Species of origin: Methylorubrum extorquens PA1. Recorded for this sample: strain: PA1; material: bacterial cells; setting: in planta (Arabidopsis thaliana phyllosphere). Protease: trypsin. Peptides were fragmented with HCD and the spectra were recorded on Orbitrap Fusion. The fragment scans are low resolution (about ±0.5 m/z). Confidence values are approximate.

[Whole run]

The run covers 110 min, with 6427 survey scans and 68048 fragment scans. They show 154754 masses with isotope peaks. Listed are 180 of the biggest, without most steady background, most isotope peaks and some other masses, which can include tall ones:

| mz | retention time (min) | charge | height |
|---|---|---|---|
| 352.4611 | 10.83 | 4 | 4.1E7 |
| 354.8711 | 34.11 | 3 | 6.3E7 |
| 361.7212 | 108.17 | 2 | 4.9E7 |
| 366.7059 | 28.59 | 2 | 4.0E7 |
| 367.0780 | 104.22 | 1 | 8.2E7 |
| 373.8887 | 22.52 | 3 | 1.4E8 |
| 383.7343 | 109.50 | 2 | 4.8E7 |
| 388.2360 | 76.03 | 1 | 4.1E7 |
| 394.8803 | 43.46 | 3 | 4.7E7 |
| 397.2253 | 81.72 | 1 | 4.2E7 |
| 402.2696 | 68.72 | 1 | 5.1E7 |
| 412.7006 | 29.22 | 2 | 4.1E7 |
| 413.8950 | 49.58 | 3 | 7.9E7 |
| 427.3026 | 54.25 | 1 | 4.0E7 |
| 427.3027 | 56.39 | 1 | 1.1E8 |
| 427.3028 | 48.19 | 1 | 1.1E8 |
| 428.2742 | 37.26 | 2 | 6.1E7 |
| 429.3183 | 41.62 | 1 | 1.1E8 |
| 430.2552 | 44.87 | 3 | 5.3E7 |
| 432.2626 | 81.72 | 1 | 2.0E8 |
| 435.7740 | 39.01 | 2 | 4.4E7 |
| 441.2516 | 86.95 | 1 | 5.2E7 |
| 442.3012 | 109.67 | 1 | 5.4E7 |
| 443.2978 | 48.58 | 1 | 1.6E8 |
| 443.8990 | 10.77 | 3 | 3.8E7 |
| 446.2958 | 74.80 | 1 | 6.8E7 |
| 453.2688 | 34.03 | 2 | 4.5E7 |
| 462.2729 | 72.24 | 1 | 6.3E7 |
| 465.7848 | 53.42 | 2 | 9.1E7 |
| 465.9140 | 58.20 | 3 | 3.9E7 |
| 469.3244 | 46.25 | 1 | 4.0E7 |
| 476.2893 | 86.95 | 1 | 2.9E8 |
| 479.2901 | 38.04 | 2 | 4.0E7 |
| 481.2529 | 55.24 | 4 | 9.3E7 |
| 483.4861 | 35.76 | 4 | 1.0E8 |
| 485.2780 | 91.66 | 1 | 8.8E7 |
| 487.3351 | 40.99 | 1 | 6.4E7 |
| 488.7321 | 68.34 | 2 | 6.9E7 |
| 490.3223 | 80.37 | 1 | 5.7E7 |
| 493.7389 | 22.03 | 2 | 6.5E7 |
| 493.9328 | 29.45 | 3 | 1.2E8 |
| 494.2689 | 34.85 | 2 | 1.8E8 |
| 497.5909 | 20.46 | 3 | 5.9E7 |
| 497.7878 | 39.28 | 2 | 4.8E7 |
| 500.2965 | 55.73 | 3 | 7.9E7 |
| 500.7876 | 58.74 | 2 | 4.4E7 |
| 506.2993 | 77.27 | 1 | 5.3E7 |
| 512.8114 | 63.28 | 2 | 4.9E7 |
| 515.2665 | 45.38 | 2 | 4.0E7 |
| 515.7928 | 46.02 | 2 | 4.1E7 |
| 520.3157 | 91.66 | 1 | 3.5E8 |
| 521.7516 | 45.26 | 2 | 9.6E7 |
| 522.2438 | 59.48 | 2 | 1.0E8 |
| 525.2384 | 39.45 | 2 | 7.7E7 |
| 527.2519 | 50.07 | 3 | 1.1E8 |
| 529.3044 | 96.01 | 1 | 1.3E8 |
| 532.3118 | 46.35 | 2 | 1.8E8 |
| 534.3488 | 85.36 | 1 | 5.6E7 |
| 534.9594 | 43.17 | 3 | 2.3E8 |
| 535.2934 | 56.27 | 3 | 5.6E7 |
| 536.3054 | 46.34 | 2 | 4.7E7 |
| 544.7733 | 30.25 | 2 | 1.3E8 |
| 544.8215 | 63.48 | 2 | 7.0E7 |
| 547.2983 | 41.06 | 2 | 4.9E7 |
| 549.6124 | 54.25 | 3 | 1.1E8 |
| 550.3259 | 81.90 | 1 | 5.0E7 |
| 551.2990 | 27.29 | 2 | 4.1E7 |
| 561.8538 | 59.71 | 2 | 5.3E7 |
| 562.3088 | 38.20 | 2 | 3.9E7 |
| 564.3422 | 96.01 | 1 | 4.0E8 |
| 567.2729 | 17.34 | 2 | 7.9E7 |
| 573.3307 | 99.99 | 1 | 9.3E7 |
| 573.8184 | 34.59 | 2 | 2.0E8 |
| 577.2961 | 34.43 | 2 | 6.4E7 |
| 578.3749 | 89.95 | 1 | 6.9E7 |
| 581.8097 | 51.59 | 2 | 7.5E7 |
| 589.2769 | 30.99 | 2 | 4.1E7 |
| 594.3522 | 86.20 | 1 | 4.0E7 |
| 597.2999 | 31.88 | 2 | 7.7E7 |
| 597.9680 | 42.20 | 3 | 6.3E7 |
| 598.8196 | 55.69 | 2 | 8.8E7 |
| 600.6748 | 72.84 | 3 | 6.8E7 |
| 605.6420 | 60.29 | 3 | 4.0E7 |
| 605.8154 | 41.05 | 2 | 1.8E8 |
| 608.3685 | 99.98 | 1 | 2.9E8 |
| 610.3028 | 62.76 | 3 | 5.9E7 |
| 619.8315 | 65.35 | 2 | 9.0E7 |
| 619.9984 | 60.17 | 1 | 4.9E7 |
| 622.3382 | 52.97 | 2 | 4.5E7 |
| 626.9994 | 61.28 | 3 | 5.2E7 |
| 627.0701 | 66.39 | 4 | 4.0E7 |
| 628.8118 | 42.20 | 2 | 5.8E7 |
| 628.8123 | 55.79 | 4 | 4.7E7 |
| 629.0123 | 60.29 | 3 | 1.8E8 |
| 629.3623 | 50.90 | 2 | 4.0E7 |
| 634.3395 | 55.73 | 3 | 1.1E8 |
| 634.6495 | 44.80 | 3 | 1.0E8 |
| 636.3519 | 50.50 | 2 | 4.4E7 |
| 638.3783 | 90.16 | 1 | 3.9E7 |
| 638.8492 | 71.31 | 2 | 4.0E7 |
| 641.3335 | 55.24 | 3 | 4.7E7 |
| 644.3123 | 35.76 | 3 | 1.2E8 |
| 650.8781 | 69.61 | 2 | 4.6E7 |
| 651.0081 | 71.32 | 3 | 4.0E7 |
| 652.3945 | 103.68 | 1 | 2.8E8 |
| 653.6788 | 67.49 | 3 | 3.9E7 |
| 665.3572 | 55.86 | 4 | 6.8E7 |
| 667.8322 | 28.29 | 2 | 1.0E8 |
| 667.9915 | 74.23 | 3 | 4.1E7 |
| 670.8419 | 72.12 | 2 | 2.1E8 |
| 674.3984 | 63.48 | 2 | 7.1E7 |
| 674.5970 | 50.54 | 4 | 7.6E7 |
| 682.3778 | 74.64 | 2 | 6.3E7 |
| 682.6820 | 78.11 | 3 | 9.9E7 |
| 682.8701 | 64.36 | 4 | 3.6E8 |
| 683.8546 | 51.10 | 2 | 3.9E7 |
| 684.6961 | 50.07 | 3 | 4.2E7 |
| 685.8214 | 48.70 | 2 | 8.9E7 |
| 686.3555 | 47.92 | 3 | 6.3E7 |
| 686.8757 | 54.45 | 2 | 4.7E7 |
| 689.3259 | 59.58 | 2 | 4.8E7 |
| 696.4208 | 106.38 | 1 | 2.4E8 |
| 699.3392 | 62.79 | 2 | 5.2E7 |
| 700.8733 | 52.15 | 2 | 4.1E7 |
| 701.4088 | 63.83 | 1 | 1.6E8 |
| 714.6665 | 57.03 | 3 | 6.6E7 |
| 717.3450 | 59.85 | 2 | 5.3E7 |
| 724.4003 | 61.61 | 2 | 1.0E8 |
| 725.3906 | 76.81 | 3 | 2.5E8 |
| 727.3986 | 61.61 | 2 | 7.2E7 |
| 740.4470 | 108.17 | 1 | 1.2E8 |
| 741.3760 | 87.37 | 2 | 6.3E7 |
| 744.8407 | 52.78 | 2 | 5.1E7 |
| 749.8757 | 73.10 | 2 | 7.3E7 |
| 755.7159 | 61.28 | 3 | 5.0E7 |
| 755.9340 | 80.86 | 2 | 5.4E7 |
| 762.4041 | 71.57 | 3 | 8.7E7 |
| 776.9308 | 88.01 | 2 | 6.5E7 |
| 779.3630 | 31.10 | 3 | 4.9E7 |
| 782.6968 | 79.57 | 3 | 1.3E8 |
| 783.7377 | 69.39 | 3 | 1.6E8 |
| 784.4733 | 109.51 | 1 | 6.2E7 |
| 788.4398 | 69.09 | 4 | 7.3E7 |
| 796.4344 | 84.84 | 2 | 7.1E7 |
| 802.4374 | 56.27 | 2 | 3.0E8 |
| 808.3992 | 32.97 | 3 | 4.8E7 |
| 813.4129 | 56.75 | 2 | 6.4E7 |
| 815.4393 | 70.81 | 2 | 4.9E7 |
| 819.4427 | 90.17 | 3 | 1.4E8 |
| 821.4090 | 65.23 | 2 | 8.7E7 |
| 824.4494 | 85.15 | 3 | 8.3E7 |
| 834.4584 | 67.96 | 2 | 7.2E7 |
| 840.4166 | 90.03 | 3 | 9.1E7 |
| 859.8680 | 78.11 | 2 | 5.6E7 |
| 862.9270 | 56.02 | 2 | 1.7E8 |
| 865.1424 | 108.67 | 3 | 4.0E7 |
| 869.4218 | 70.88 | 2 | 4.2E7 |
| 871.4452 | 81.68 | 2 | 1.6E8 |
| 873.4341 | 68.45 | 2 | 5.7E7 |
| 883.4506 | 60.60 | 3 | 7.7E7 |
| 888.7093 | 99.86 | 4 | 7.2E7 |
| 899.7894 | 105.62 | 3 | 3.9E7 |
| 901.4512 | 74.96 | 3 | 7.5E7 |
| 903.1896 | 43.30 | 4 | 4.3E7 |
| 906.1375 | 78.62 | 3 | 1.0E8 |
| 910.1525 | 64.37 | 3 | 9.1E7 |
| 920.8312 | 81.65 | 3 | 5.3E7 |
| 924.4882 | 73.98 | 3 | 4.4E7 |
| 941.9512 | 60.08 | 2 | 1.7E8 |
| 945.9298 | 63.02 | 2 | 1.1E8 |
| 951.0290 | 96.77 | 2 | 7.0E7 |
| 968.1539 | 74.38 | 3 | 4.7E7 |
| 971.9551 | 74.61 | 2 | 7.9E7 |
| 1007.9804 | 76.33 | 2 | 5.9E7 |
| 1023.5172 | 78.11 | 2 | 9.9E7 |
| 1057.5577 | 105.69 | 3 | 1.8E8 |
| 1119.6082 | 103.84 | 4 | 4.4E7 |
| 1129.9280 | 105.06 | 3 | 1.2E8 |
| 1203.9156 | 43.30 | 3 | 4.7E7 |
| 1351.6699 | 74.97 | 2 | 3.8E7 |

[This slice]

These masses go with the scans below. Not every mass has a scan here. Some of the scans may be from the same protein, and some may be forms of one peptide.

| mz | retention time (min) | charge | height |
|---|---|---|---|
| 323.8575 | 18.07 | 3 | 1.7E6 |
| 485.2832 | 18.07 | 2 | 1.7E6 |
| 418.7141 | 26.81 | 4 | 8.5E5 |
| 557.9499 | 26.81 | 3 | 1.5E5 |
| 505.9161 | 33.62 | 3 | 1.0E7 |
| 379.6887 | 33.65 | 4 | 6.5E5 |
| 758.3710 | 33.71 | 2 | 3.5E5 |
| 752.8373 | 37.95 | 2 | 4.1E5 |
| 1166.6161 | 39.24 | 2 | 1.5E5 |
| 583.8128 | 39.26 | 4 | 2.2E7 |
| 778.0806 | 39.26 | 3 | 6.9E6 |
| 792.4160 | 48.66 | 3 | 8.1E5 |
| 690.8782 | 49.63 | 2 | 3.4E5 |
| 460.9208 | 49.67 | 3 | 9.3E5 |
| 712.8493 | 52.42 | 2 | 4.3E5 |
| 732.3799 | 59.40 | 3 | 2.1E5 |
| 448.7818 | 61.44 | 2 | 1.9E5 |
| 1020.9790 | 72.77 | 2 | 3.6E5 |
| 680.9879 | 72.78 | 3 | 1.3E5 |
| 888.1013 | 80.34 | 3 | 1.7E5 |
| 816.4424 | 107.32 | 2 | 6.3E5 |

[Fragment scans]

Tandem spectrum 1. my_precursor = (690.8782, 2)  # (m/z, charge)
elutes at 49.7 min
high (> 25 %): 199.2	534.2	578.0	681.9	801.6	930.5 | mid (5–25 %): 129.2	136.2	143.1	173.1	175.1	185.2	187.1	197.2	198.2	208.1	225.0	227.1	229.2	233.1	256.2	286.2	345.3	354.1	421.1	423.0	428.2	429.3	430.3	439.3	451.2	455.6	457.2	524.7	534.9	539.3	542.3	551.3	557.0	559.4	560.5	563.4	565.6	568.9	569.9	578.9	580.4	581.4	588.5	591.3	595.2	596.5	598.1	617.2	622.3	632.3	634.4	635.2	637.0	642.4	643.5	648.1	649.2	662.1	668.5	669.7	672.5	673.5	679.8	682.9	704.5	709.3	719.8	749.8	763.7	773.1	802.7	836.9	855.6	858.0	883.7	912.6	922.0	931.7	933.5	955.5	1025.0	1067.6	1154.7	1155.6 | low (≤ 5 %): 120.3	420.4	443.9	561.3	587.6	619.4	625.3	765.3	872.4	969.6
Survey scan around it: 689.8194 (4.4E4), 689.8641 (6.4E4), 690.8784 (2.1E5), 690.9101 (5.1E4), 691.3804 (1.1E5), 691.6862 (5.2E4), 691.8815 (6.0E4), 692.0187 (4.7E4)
Annotation:
578.0  y10++
930.5  y8
534.2  y9++
801.6  y7
681.9  prec-H2O++
199.2  a2
672.5  y6
634.4  y11++
1154.7  y10
430.3  y4
580.4  b5
175.1  y1
227.1  b2
559.4  y5
1155.6  y10 isotope
931.7  y8 isotope
1067.6  y9
933.5  b8-H2O
568.9  y10-H2O++
709.3  b6
451.2  b4
802.7  y7 isotope
581.4  b5 isotope
286.2  a3
Best hit: LLSHEELEAALR [99%]
Protein: Pyrroloquinoline-quinone synthase (pqqCD, A0A2N9ATT5, Methylorubrum extorquens)

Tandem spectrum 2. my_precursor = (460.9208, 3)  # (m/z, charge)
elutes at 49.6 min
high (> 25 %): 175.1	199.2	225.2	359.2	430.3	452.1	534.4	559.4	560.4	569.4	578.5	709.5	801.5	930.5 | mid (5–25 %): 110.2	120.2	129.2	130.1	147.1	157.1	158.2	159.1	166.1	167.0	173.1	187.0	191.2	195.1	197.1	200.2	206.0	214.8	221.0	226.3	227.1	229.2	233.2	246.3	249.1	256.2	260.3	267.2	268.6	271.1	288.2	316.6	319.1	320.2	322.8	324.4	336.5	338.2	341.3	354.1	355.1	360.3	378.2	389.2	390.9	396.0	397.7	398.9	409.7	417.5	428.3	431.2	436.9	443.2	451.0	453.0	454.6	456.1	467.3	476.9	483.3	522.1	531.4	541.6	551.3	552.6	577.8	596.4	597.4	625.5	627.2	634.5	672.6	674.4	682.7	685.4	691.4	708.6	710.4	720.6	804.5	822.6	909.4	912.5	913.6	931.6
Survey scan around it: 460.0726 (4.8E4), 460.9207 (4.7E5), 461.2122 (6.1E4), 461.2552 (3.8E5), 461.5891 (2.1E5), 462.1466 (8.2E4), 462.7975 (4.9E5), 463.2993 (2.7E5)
The same neutral mass as scan 1, at another charge and at about the same time. The peaks in common include that scan's y1, y4, y5, y7, y8, y9++, y10++ and y11++.
Annotation:
430.3  y4
559.4  y5
534.4  y9++
930.5  y8
175.1  y1
709.5  b6
199.2  a2
801.5  y7
359.2  y3
560.4  y5 isotope
288.2  y2
931.6  y8 isotope
634.5  y11++
431.2  y4 isotope
577.8  y10++
355.1  b6++
227.1  b2
822.6  b7
710.4  b6 isotope
360.3  y3 isotope
341.3  y3-H2O
110.2  imm H
804.5  b7-H2O
Best hit: LLSHEELEAALR [99%]
Protein: Pyrroloquinoline-quinone synthase (pqqCD, A0A2N9ATT5, Methylorubrum extorquens)

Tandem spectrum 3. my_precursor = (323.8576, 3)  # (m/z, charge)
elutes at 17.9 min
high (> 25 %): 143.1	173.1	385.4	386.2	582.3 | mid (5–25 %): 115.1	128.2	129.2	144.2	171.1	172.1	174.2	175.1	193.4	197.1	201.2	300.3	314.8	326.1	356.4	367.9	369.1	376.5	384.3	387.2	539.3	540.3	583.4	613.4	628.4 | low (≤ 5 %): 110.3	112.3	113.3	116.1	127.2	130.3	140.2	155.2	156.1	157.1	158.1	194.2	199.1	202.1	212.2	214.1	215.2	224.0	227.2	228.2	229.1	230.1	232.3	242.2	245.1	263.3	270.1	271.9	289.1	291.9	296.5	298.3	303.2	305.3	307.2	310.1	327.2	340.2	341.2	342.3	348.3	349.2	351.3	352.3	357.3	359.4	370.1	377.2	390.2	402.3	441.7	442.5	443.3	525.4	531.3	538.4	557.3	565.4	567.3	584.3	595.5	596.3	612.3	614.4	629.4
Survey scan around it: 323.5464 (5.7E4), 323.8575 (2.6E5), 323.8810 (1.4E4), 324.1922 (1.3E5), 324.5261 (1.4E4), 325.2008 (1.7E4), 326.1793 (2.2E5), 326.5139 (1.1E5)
Annotation:
173.1  a2
385.4  y8++
582.3  y6-NH3
583.4  y6-NH3 isotope
289.1  y3
Best hit: SIGLGRPGGR [99%]
Protein: MucR family transcriptional regulator (BK022_02285, A0A1S1PA01, Methylorubrum extorquens)

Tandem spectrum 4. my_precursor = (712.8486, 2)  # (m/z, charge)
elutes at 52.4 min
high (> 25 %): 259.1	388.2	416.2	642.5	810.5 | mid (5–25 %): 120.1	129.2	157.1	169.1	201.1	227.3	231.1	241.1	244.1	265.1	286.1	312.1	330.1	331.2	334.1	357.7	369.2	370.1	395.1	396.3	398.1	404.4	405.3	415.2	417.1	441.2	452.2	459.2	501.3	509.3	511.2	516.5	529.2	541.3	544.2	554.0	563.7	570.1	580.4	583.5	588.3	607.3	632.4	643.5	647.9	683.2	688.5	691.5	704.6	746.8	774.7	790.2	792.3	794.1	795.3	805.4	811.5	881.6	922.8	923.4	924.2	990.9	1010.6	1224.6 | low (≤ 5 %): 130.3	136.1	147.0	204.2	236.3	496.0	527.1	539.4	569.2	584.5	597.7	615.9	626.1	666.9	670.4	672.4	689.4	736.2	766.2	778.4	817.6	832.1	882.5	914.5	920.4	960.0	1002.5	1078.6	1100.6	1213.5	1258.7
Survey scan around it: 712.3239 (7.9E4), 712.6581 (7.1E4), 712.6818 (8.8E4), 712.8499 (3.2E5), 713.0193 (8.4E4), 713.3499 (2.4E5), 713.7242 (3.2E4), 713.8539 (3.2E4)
Annotation:
810.5  y8
642.5  y6
416.2  y4
544.2  b4
286.1  b2
811.5  y8 isotope
157.1  b1
129.2  a1 or y1-H2O
881.6  y9
1010.6  y10
415.2  b3
441.2  y9++
643.5  y6 isotope
417.1  y4 isotope
882.5  y9 isotope
147.0  y1
Best hit: [Carbamyl]-IEEEAPAPEPATK [90%]
Protein: MucR family transcriptional regulator (BK022_02285, A0A1S1PA01, Methylorubrum extorquens)

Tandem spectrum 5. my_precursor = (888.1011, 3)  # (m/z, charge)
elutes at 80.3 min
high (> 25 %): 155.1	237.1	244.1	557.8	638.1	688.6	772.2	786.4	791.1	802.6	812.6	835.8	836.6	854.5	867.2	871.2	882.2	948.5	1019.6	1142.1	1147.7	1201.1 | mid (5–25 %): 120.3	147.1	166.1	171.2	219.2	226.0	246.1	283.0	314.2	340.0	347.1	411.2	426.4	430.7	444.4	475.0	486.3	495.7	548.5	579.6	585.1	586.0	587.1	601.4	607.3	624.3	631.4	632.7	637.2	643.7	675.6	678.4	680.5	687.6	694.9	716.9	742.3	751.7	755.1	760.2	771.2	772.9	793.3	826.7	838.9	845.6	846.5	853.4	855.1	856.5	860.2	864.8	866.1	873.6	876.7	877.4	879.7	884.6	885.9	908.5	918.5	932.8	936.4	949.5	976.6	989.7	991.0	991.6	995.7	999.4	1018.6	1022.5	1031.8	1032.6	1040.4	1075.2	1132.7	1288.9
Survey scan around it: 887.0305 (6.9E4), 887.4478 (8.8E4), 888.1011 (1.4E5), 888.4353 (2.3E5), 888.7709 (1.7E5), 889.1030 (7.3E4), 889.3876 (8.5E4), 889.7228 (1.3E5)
Annotation: no assignments
Best hit: unknown

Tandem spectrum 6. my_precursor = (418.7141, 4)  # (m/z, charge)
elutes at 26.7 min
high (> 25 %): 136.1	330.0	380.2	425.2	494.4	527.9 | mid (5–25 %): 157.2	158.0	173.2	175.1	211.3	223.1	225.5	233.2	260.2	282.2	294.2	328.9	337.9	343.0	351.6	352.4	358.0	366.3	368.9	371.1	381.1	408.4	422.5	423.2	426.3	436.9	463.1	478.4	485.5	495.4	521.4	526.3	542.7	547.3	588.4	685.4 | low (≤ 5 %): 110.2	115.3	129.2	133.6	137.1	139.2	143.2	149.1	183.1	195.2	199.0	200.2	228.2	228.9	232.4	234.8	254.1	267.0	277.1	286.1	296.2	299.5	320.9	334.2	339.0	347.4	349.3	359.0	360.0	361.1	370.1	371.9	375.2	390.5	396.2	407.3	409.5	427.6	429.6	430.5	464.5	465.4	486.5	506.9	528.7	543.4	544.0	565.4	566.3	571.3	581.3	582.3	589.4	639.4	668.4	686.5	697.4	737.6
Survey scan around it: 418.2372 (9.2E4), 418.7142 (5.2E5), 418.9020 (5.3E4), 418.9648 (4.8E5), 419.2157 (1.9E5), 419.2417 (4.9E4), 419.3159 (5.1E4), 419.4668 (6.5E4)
Annotation:
494.4  b9++
425.2  y3
136.1  imm Y
380.2  b7++
330.0  b9+++
175.1  y1
588.4  y4
485.5  b9-H2O++ or y8++
426.3  y3 isotope
351.6  b6++
436.9  b8++
294.2  b2
589.4  y4 isotope
Best hit: RHLGTHGLDPYSYR [99%]
Protein: MucR family transcriptional regulator (BK022_02285, A0A1S1PA01, Methylorubrum extorquens)

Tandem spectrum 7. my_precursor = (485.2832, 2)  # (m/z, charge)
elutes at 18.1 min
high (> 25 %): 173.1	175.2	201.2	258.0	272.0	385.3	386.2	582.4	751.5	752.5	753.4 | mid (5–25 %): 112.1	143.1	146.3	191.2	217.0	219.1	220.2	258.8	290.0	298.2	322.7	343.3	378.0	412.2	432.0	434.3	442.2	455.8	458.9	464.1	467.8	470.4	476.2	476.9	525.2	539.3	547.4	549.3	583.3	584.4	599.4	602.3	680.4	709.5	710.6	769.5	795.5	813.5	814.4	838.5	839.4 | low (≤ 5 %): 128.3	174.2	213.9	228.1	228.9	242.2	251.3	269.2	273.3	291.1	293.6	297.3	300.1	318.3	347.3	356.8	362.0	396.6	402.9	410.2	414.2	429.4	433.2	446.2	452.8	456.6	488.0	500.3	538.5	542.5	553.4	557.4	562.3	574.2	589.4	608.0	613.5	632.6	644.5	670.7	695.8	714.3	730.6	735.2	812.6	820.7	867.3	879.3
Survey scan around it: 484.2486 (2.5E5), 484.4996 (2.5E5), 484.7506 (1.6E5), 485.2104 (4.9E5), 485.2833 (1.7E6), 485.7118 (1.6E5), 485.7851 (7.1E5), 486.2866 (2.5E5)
Annotation:
173.1  a2
752.5  y8-NH3
386.2  y4
753.4  y8-NH3 isotope
582.4  y6-NH3
258.0  b3
385.3  y8++
272.0  y5++ or y3-NH3
175.2  y1
201.2  b2
343.3  a4
584.4  b6
476.2  prec-H2O++
769.5  y8
795.5  b9
599.4  y6
583.3  y6-NH3 isotope
542.5  y5
410.2  b5-H2O
Best hit: SIGLGRPGGR [99%]
Protein: MucR family transcriptional regulator (BK022_02285, A0A1S1PA01, Methylorubrum extorquens)

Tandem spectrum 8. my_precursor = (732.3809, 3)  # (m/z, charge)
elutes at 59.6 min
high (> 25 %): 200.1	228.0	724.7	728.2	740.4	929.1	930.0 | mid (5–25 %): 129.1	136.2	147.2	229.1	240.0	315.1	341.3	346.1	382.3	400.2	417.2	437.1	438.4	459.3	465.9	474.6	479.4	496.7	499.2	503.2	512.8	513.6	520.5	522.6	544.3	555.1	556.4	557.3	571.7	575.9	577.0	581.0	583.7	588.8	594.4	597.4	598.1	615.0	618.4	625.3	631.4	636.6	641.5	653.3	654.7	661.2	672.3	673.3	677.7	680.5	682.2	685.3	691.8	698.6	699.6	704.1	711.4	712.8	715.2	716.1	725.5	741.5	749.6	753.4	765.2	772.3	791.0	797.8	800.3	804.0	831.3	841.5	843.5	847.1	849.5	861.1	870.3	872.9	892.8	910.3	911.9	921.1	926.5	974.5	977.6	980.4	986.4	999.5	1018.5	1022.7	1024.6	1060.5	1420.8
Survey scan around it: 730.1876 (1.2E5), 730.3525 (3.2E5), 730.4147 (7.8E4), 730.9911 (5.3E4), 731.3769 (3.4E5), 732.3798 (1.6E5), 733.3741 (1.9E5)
Annotation: no assignments
Best hit: unidentified

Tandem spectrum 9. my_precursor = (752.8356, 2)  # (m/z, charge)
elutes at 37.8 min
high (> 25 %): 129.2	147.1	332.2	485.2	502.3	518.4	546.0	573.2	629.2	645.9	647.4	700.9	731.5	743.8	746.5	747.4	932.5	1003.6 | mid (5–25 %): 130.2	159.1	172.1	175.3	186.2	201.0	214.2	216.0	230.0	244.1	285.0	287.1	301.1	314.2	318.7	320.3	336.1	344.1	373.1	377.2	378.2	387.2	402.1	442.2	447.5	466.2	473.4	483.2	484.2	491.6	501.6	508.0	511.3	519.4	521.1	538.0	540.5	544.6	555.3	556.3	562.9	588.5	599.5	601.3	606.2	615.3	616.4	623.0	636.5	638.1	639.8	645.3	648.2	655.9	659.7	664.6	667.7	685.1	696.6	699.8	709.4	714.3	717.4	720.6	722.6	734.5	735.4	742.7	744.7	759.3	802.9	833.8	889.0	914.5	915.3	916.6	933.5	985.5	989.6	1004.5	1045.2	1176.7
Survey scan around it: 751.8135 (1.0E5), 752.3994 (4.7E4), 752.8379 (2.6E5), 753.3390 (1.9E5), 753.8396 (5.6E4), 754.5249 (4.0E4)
Annotation: no assignments
Best hit: unidentified

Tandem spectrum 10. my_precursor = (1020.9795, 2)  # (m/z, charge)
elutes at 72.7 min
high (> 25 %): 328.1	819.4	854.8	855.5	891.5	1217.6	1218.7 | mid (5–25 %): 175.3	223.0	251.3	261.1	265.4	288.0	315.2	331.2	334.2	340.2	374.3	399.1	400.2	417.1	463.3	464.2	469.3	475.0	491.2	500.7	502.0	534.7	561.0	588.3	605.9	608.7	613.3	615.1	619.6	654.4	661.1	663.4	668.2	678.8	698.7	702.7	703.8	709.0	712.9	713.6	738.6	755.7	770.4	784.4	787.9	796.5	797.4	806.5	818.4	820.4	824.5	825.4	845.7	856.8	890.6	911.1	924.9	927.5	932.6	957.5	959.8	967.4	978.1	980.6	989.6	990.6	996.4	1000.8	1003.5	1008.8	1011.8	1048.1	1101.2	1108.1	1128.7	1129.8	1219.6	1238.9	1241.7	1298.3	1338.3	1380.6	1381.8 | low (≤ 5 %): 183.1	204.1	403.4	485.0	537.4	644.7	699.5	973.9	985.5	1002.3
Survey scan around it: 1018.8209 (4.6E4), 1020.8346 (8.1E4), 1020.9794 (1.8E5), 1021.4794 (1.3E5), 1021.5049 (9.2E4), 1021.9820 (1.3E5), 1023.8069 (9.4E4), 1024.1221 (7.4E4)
Annotation:
854.8  y15++
819.4  y7
1217.6  y11
1218.7  y11 isotope
820.4  y7 isotope
890.6  y8
989.6  y9
911.1  y16++
1381.8  y12 isotope
845.7  y15-H2O++
1380.6  y12
374.3  y3
824.5  b7
334.2  b3
990.6  y9 isotope
796.5  a7
175.3  y1
806.5  b7-H2O
403.4  a4
Best hit: YGLPN[Deamidated]DYPMVAPNYAAQR [90%]
Protein: MucR family transcriptional regulator (BK022_02285, A0A1S1PA01, Methylorubrum extorquens)

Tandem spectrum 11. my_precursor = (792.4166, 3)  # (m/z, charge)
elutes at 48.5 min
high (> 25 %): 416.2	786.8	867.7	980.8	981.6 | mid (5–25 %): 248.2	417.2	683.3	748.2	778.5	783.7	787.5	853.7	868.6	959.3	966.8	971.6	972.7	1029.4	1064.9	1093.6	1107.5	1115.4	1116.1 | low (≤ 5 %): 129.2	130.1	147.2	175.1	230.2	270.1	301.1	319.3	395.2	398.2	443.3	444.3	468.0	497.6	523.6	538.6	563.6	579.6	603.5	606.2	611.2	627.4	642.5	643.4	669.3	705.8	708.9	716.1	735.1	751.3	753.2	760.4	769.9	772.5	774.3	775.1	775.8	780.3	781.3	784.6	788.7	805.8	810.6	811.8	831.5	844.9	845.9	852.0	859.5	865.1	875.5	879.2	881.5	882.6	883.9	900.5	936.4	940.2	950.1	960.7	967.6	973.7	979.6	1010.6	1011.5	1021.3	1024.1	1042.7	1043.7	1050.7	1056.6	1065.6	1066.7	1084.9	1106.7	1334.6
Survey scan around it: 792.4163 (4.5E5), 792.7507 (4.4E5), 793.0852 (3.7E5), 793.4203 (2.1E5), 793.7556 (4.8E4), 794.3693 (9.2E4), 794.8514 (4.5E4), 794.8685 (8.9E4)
Against scan 4, the neutral mass is about 950.55 Da heavier. Shared peaks include scan 4's y4, y9 and y10. Shifted by that mass: that scan's b1 to 1107.5 (b11 here).
Annotation:
980.8  b19++
416.2  y4
867.7  b17++
1064.9  b21++
783.7  b15++
748.2  b14++
972.7  y19-H2O++
248.2  y2
417.2  y4 isotope
1107.5  b11
781.3  b8
881.5  y9
627.4  b6
1010.6  y10
882.6  y9 isotope
Best hit: [Carbamyl]-SIGLGRPGGRIEEEAPAPEPATK [85%]
Protein: MucR family transcriptional regulator (BK022_02285, A0A1S1PA01, Methylorubrum extorquens)

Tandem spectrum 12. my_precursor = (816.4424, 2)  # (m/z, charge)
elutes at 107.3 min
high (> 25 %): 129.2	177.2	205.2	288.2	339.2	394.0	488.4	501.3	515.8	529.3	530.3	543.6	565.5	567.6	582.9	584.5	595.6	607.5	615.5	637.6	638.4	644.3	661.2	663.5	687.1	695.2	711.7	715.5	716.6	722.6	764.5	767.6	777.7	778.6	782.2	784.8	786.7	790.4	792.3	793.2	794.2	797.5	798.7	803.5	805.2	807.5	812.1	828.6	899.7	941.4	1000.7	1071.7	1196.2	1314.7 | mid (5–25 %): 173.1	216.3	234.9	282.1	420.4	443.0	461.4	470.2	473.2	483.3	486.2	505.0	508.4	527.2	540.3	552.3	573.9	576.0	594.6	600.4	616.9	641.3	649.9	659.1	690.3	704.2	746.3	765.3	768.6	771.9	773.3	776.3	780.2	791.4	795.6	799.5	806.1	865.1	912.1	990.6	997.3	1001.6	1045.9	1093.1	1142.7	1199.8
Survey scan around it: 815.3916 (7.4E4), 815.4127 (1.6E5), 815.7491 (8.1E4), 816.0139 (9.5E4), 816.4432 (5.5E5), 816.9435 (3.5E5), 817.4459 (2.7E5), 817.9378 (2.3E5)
Annotation:
1071.7  y10
1000.7  y9
828.6  y7
715.5  y6
205.2  b2
177.2  a2
644.3  y5
529.3  y4
899.7  y8
1314.7  y13
716.6  y6 isotope
807.5  prec-H2O++
288.2  y2
1142.7  y11
1199.8  y12
600.4  y12++
1001.6  y9 isotope
Best hit: GFLDGAATAIADQLLR [99%]
Protein: AI-2E family transporter (TK0001_0748, A0A2N9AJJ9, Methylorubrum extorquens)

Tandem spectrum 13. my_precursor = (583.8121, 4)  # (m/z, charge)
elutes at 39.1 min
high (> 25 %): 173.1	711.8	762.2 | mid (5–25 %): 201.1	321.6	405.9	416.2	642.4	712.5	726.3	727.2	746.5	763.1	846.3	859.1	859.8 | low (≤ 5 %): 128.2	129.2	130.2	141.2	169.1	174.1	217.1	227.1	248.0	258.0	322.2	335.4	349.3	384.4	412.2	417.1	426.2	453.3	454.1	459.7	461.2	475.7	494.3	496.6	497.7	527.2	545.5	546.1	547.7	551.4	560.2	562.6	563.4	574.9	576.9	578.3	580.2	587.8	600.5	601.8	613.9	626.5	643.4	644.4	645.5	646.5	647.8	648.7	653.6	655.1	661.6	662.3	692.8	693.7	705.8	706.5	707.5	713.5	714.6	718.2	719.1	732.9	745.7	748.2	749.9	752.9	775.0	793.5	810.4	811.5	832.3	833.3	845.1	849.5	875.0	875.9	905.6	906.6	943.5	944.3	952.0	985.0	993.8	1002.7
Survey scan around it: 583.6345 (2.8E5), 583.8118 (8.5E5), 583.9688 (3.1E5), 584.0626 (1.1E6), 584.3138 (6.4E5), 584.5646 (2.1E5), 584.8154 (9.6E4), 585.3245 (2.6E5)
Relative to scan 11, this peptide measures about 43.01 Da lighter. Shared peaks include that scan's y4. Moved by the same mass, divided by the ion's charge: scan 11's b14++ to 726.3, b15++ to 762.2, b17++ to 846.3.
Annotation:
711.8  y21+++
173.1  a2
762.2  b15++
416.2  y4
642.4  y6
846.3  b17++
726.3  b14++
201.1  b2
643.4  y6 isotope
417.1  y4 isotope
875.0  y17++
Best hit: SIGLGRPGGRIEEEAPAPEPATK [99%]
Protein: MucR family transcriptional regulator (BK022_02285, A0A1S1PA01, Methylorubrum extorquens)

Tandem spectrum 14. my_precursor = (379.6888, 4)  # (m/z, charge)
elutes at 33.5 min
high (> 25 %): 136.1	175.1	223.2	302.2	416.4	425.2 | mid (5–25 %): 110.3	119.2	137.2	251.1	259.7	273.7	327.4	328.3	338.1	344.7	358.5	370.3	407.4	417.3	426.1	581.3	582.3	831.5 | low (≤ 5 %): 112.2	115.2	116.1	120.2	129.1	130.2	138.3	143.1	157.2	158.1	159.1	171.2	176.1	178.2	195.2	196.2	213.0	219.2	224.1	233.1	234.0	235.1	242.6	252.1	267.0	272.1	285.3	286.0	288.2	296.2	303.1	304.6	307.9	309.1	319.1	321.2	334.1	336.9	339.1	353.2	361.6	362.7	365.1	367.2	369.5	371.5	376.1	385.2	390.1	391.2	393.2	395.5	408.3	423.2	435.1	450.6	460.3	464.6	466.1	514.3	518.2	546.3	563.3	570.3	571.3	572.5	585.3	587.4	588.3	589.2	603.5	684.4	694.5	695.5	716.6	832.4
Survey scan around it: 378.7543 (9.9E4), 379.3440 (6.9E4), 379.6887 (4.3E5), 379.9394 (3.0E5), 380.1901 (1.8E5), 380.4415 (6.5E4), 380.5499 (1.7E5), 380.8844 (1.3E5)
Compared with scan 6, the neutral mass is about 156.10 Da lighter. The peaks in common include scan 6's y1, y3 and y4. Moved by the same mass, divided by the ion's charge: scan 6's b6++ to 273.7 (b5++ here), b7++ to 302.2 (b6++ here), b9++ to 416.4 (b8++ here).
Annotation:
416.4  b8++
136.1  imm Y
425.2  y3
302.2  b6++
223.2  a2
175.1  y1
251.1  b2
273.7  b5++
426.1  y3 isotope
338.1  y2
831.5  b8
358.5  b7++ or b10-H2O+++
588.3  y4
233.1  b2-H2O
832.4  b8 isotope
589.2  y4 isotope
Best hit: HLGTHGLDPYSYR [99%]
Protein: MucR family transcriptional regulator (BK022_02285, A0A1S1PA01, Methylorubrum extorquens)

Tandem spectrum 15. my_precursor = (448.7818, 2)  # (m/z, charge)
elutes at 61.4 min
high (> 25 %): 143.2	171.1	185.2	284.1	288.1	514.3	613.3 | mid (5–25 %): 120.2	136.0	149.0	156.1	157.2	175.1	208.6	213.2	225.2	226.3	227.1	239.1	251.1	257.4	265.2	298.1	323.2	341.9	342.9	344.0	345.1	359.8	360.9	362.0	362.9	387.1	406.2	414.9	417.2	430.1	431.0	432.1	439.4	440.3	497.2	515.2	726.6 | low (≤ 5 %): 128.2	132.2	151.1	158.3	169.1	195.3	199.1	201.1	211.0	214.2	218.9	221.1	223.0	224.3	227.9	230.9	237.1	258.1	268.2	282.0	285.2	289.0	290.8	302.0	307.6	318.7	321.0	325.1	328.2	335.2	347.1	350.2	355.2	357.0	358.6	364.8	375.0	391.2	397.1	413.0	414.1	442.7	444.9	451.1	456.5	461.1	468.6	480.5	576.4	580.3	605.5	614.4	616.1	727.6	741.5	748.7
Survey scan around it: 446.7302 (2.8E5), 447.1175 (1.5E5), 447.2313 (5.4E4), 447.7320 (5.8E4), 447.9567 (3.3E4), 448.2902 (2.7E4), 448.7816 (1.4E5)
Annotation:
514.3  y4
284.1  b3
288.1  y2
143.2  a2
613.3  y5
171.1  b2
726.6  y6
515.2  y4 isotope
175.1  y1
417.2  y3
614.4  y5 isotope
727.6  y6 isotope
Best hit: GLLVPELR [99%]
Protein: Bifunctional uridylyltransferase/uridylyl-removing enzyme (glnD, A0AAX3WG94, Methylorubrum extorquens)

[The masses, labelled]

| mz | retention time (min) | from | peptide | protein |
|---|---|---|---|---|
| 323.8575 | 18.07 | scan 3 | SIGLGRPGGR | MucR family transcriptional regulator (A0A1S1PA01) |
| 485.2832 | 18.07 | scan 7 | SIGLGRPGGR | MucR family transcriptional regulator (A0A1S1PA01) |
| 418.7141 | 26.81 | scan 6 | RHLGTHGLDPYSYR | MucR family transcriptional regulator (A0A1S1PA01) |
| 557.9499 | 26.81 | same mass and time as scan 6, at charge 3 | RHLGTHGLDPYSYR | MucR family transcriptional regulator (A0A1S1PA01) |
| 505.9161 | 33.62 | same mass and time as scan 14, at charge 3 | HLGTHGLDPYSYR | MucR family transcriptional regulator (A0A1S1PA01) |
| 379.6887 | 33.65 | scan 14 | HLGTHGLDPYSYR | MucR family transcriptional regulator (A0A1S1PA01) |
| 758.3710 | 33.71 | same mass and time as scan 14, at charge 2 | HLGTHGLDPYSYR | MucR family transcriptional regulator (A0A1S1PA01) |
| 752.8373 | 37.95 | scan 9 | no label | - |
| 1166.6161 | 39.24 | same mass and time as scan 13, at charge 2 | SIGLGRPGGRIEEEAPAPEPATK | MucR family transcriptional regulator (A0A1S1PA01) |
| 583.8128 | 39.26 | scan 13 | SIGLGRPGGRIEEEAPAPEPATK | MucR family transcriptional regulator (A0A1S1PA01) |
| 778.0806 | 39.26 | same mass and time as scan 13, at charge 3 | SIGLGRPGGRIEEEAPAPEPATK | MucR family transcriptional regulator (A0A1S1PA01) |
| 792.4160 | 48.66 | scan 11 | [Carbamyl]-SIGLGRPGGRIEEEAPAPEPATK | MucR family transcriptional regulator (A0A1S1PA01) |
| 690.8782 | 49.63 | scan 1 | LLSHEELEAALR | pqqCD |
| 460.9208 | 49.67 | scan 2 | LLSHEELEAALR | pqqCD |
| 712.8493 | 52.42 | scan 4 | [Carbamyl]-IEEEAPAPEPATK | MucR family transcriptional regulator (A0A1S1PA01) |
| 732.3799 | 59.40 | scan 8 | no label | - |
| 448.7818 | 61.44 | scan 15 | GLLVPELR | glnD |
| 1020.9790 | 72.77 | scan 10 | YGLPN[Deamidated]DYPMVAPNYAAQR | MucR family transcriptional regulator (A0A1S1PA01) |
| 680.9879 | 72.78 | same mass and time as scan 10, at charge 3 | YGLPN[Deamidated]DYPMVAPNYAAQR | MucR family transcriptional regulator (A0A1S1PA01) |
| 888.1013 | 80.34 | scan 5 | no label | - |
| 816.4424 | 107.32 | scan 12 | GFLDGAATAIADQLLR | AI-2E family transporter (A0A2N9AJJ9) |

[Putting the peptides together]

- Scans 3, 4, 6, 7, 10, 11, 13 and 14: 6 peptides of MucR family transcriptional regulator (BK022_02285, A0A1S1PA01, Methylorubrum extorquens). These scans cover residues 93-106, 109-126 and 132-154 of its 162 residues.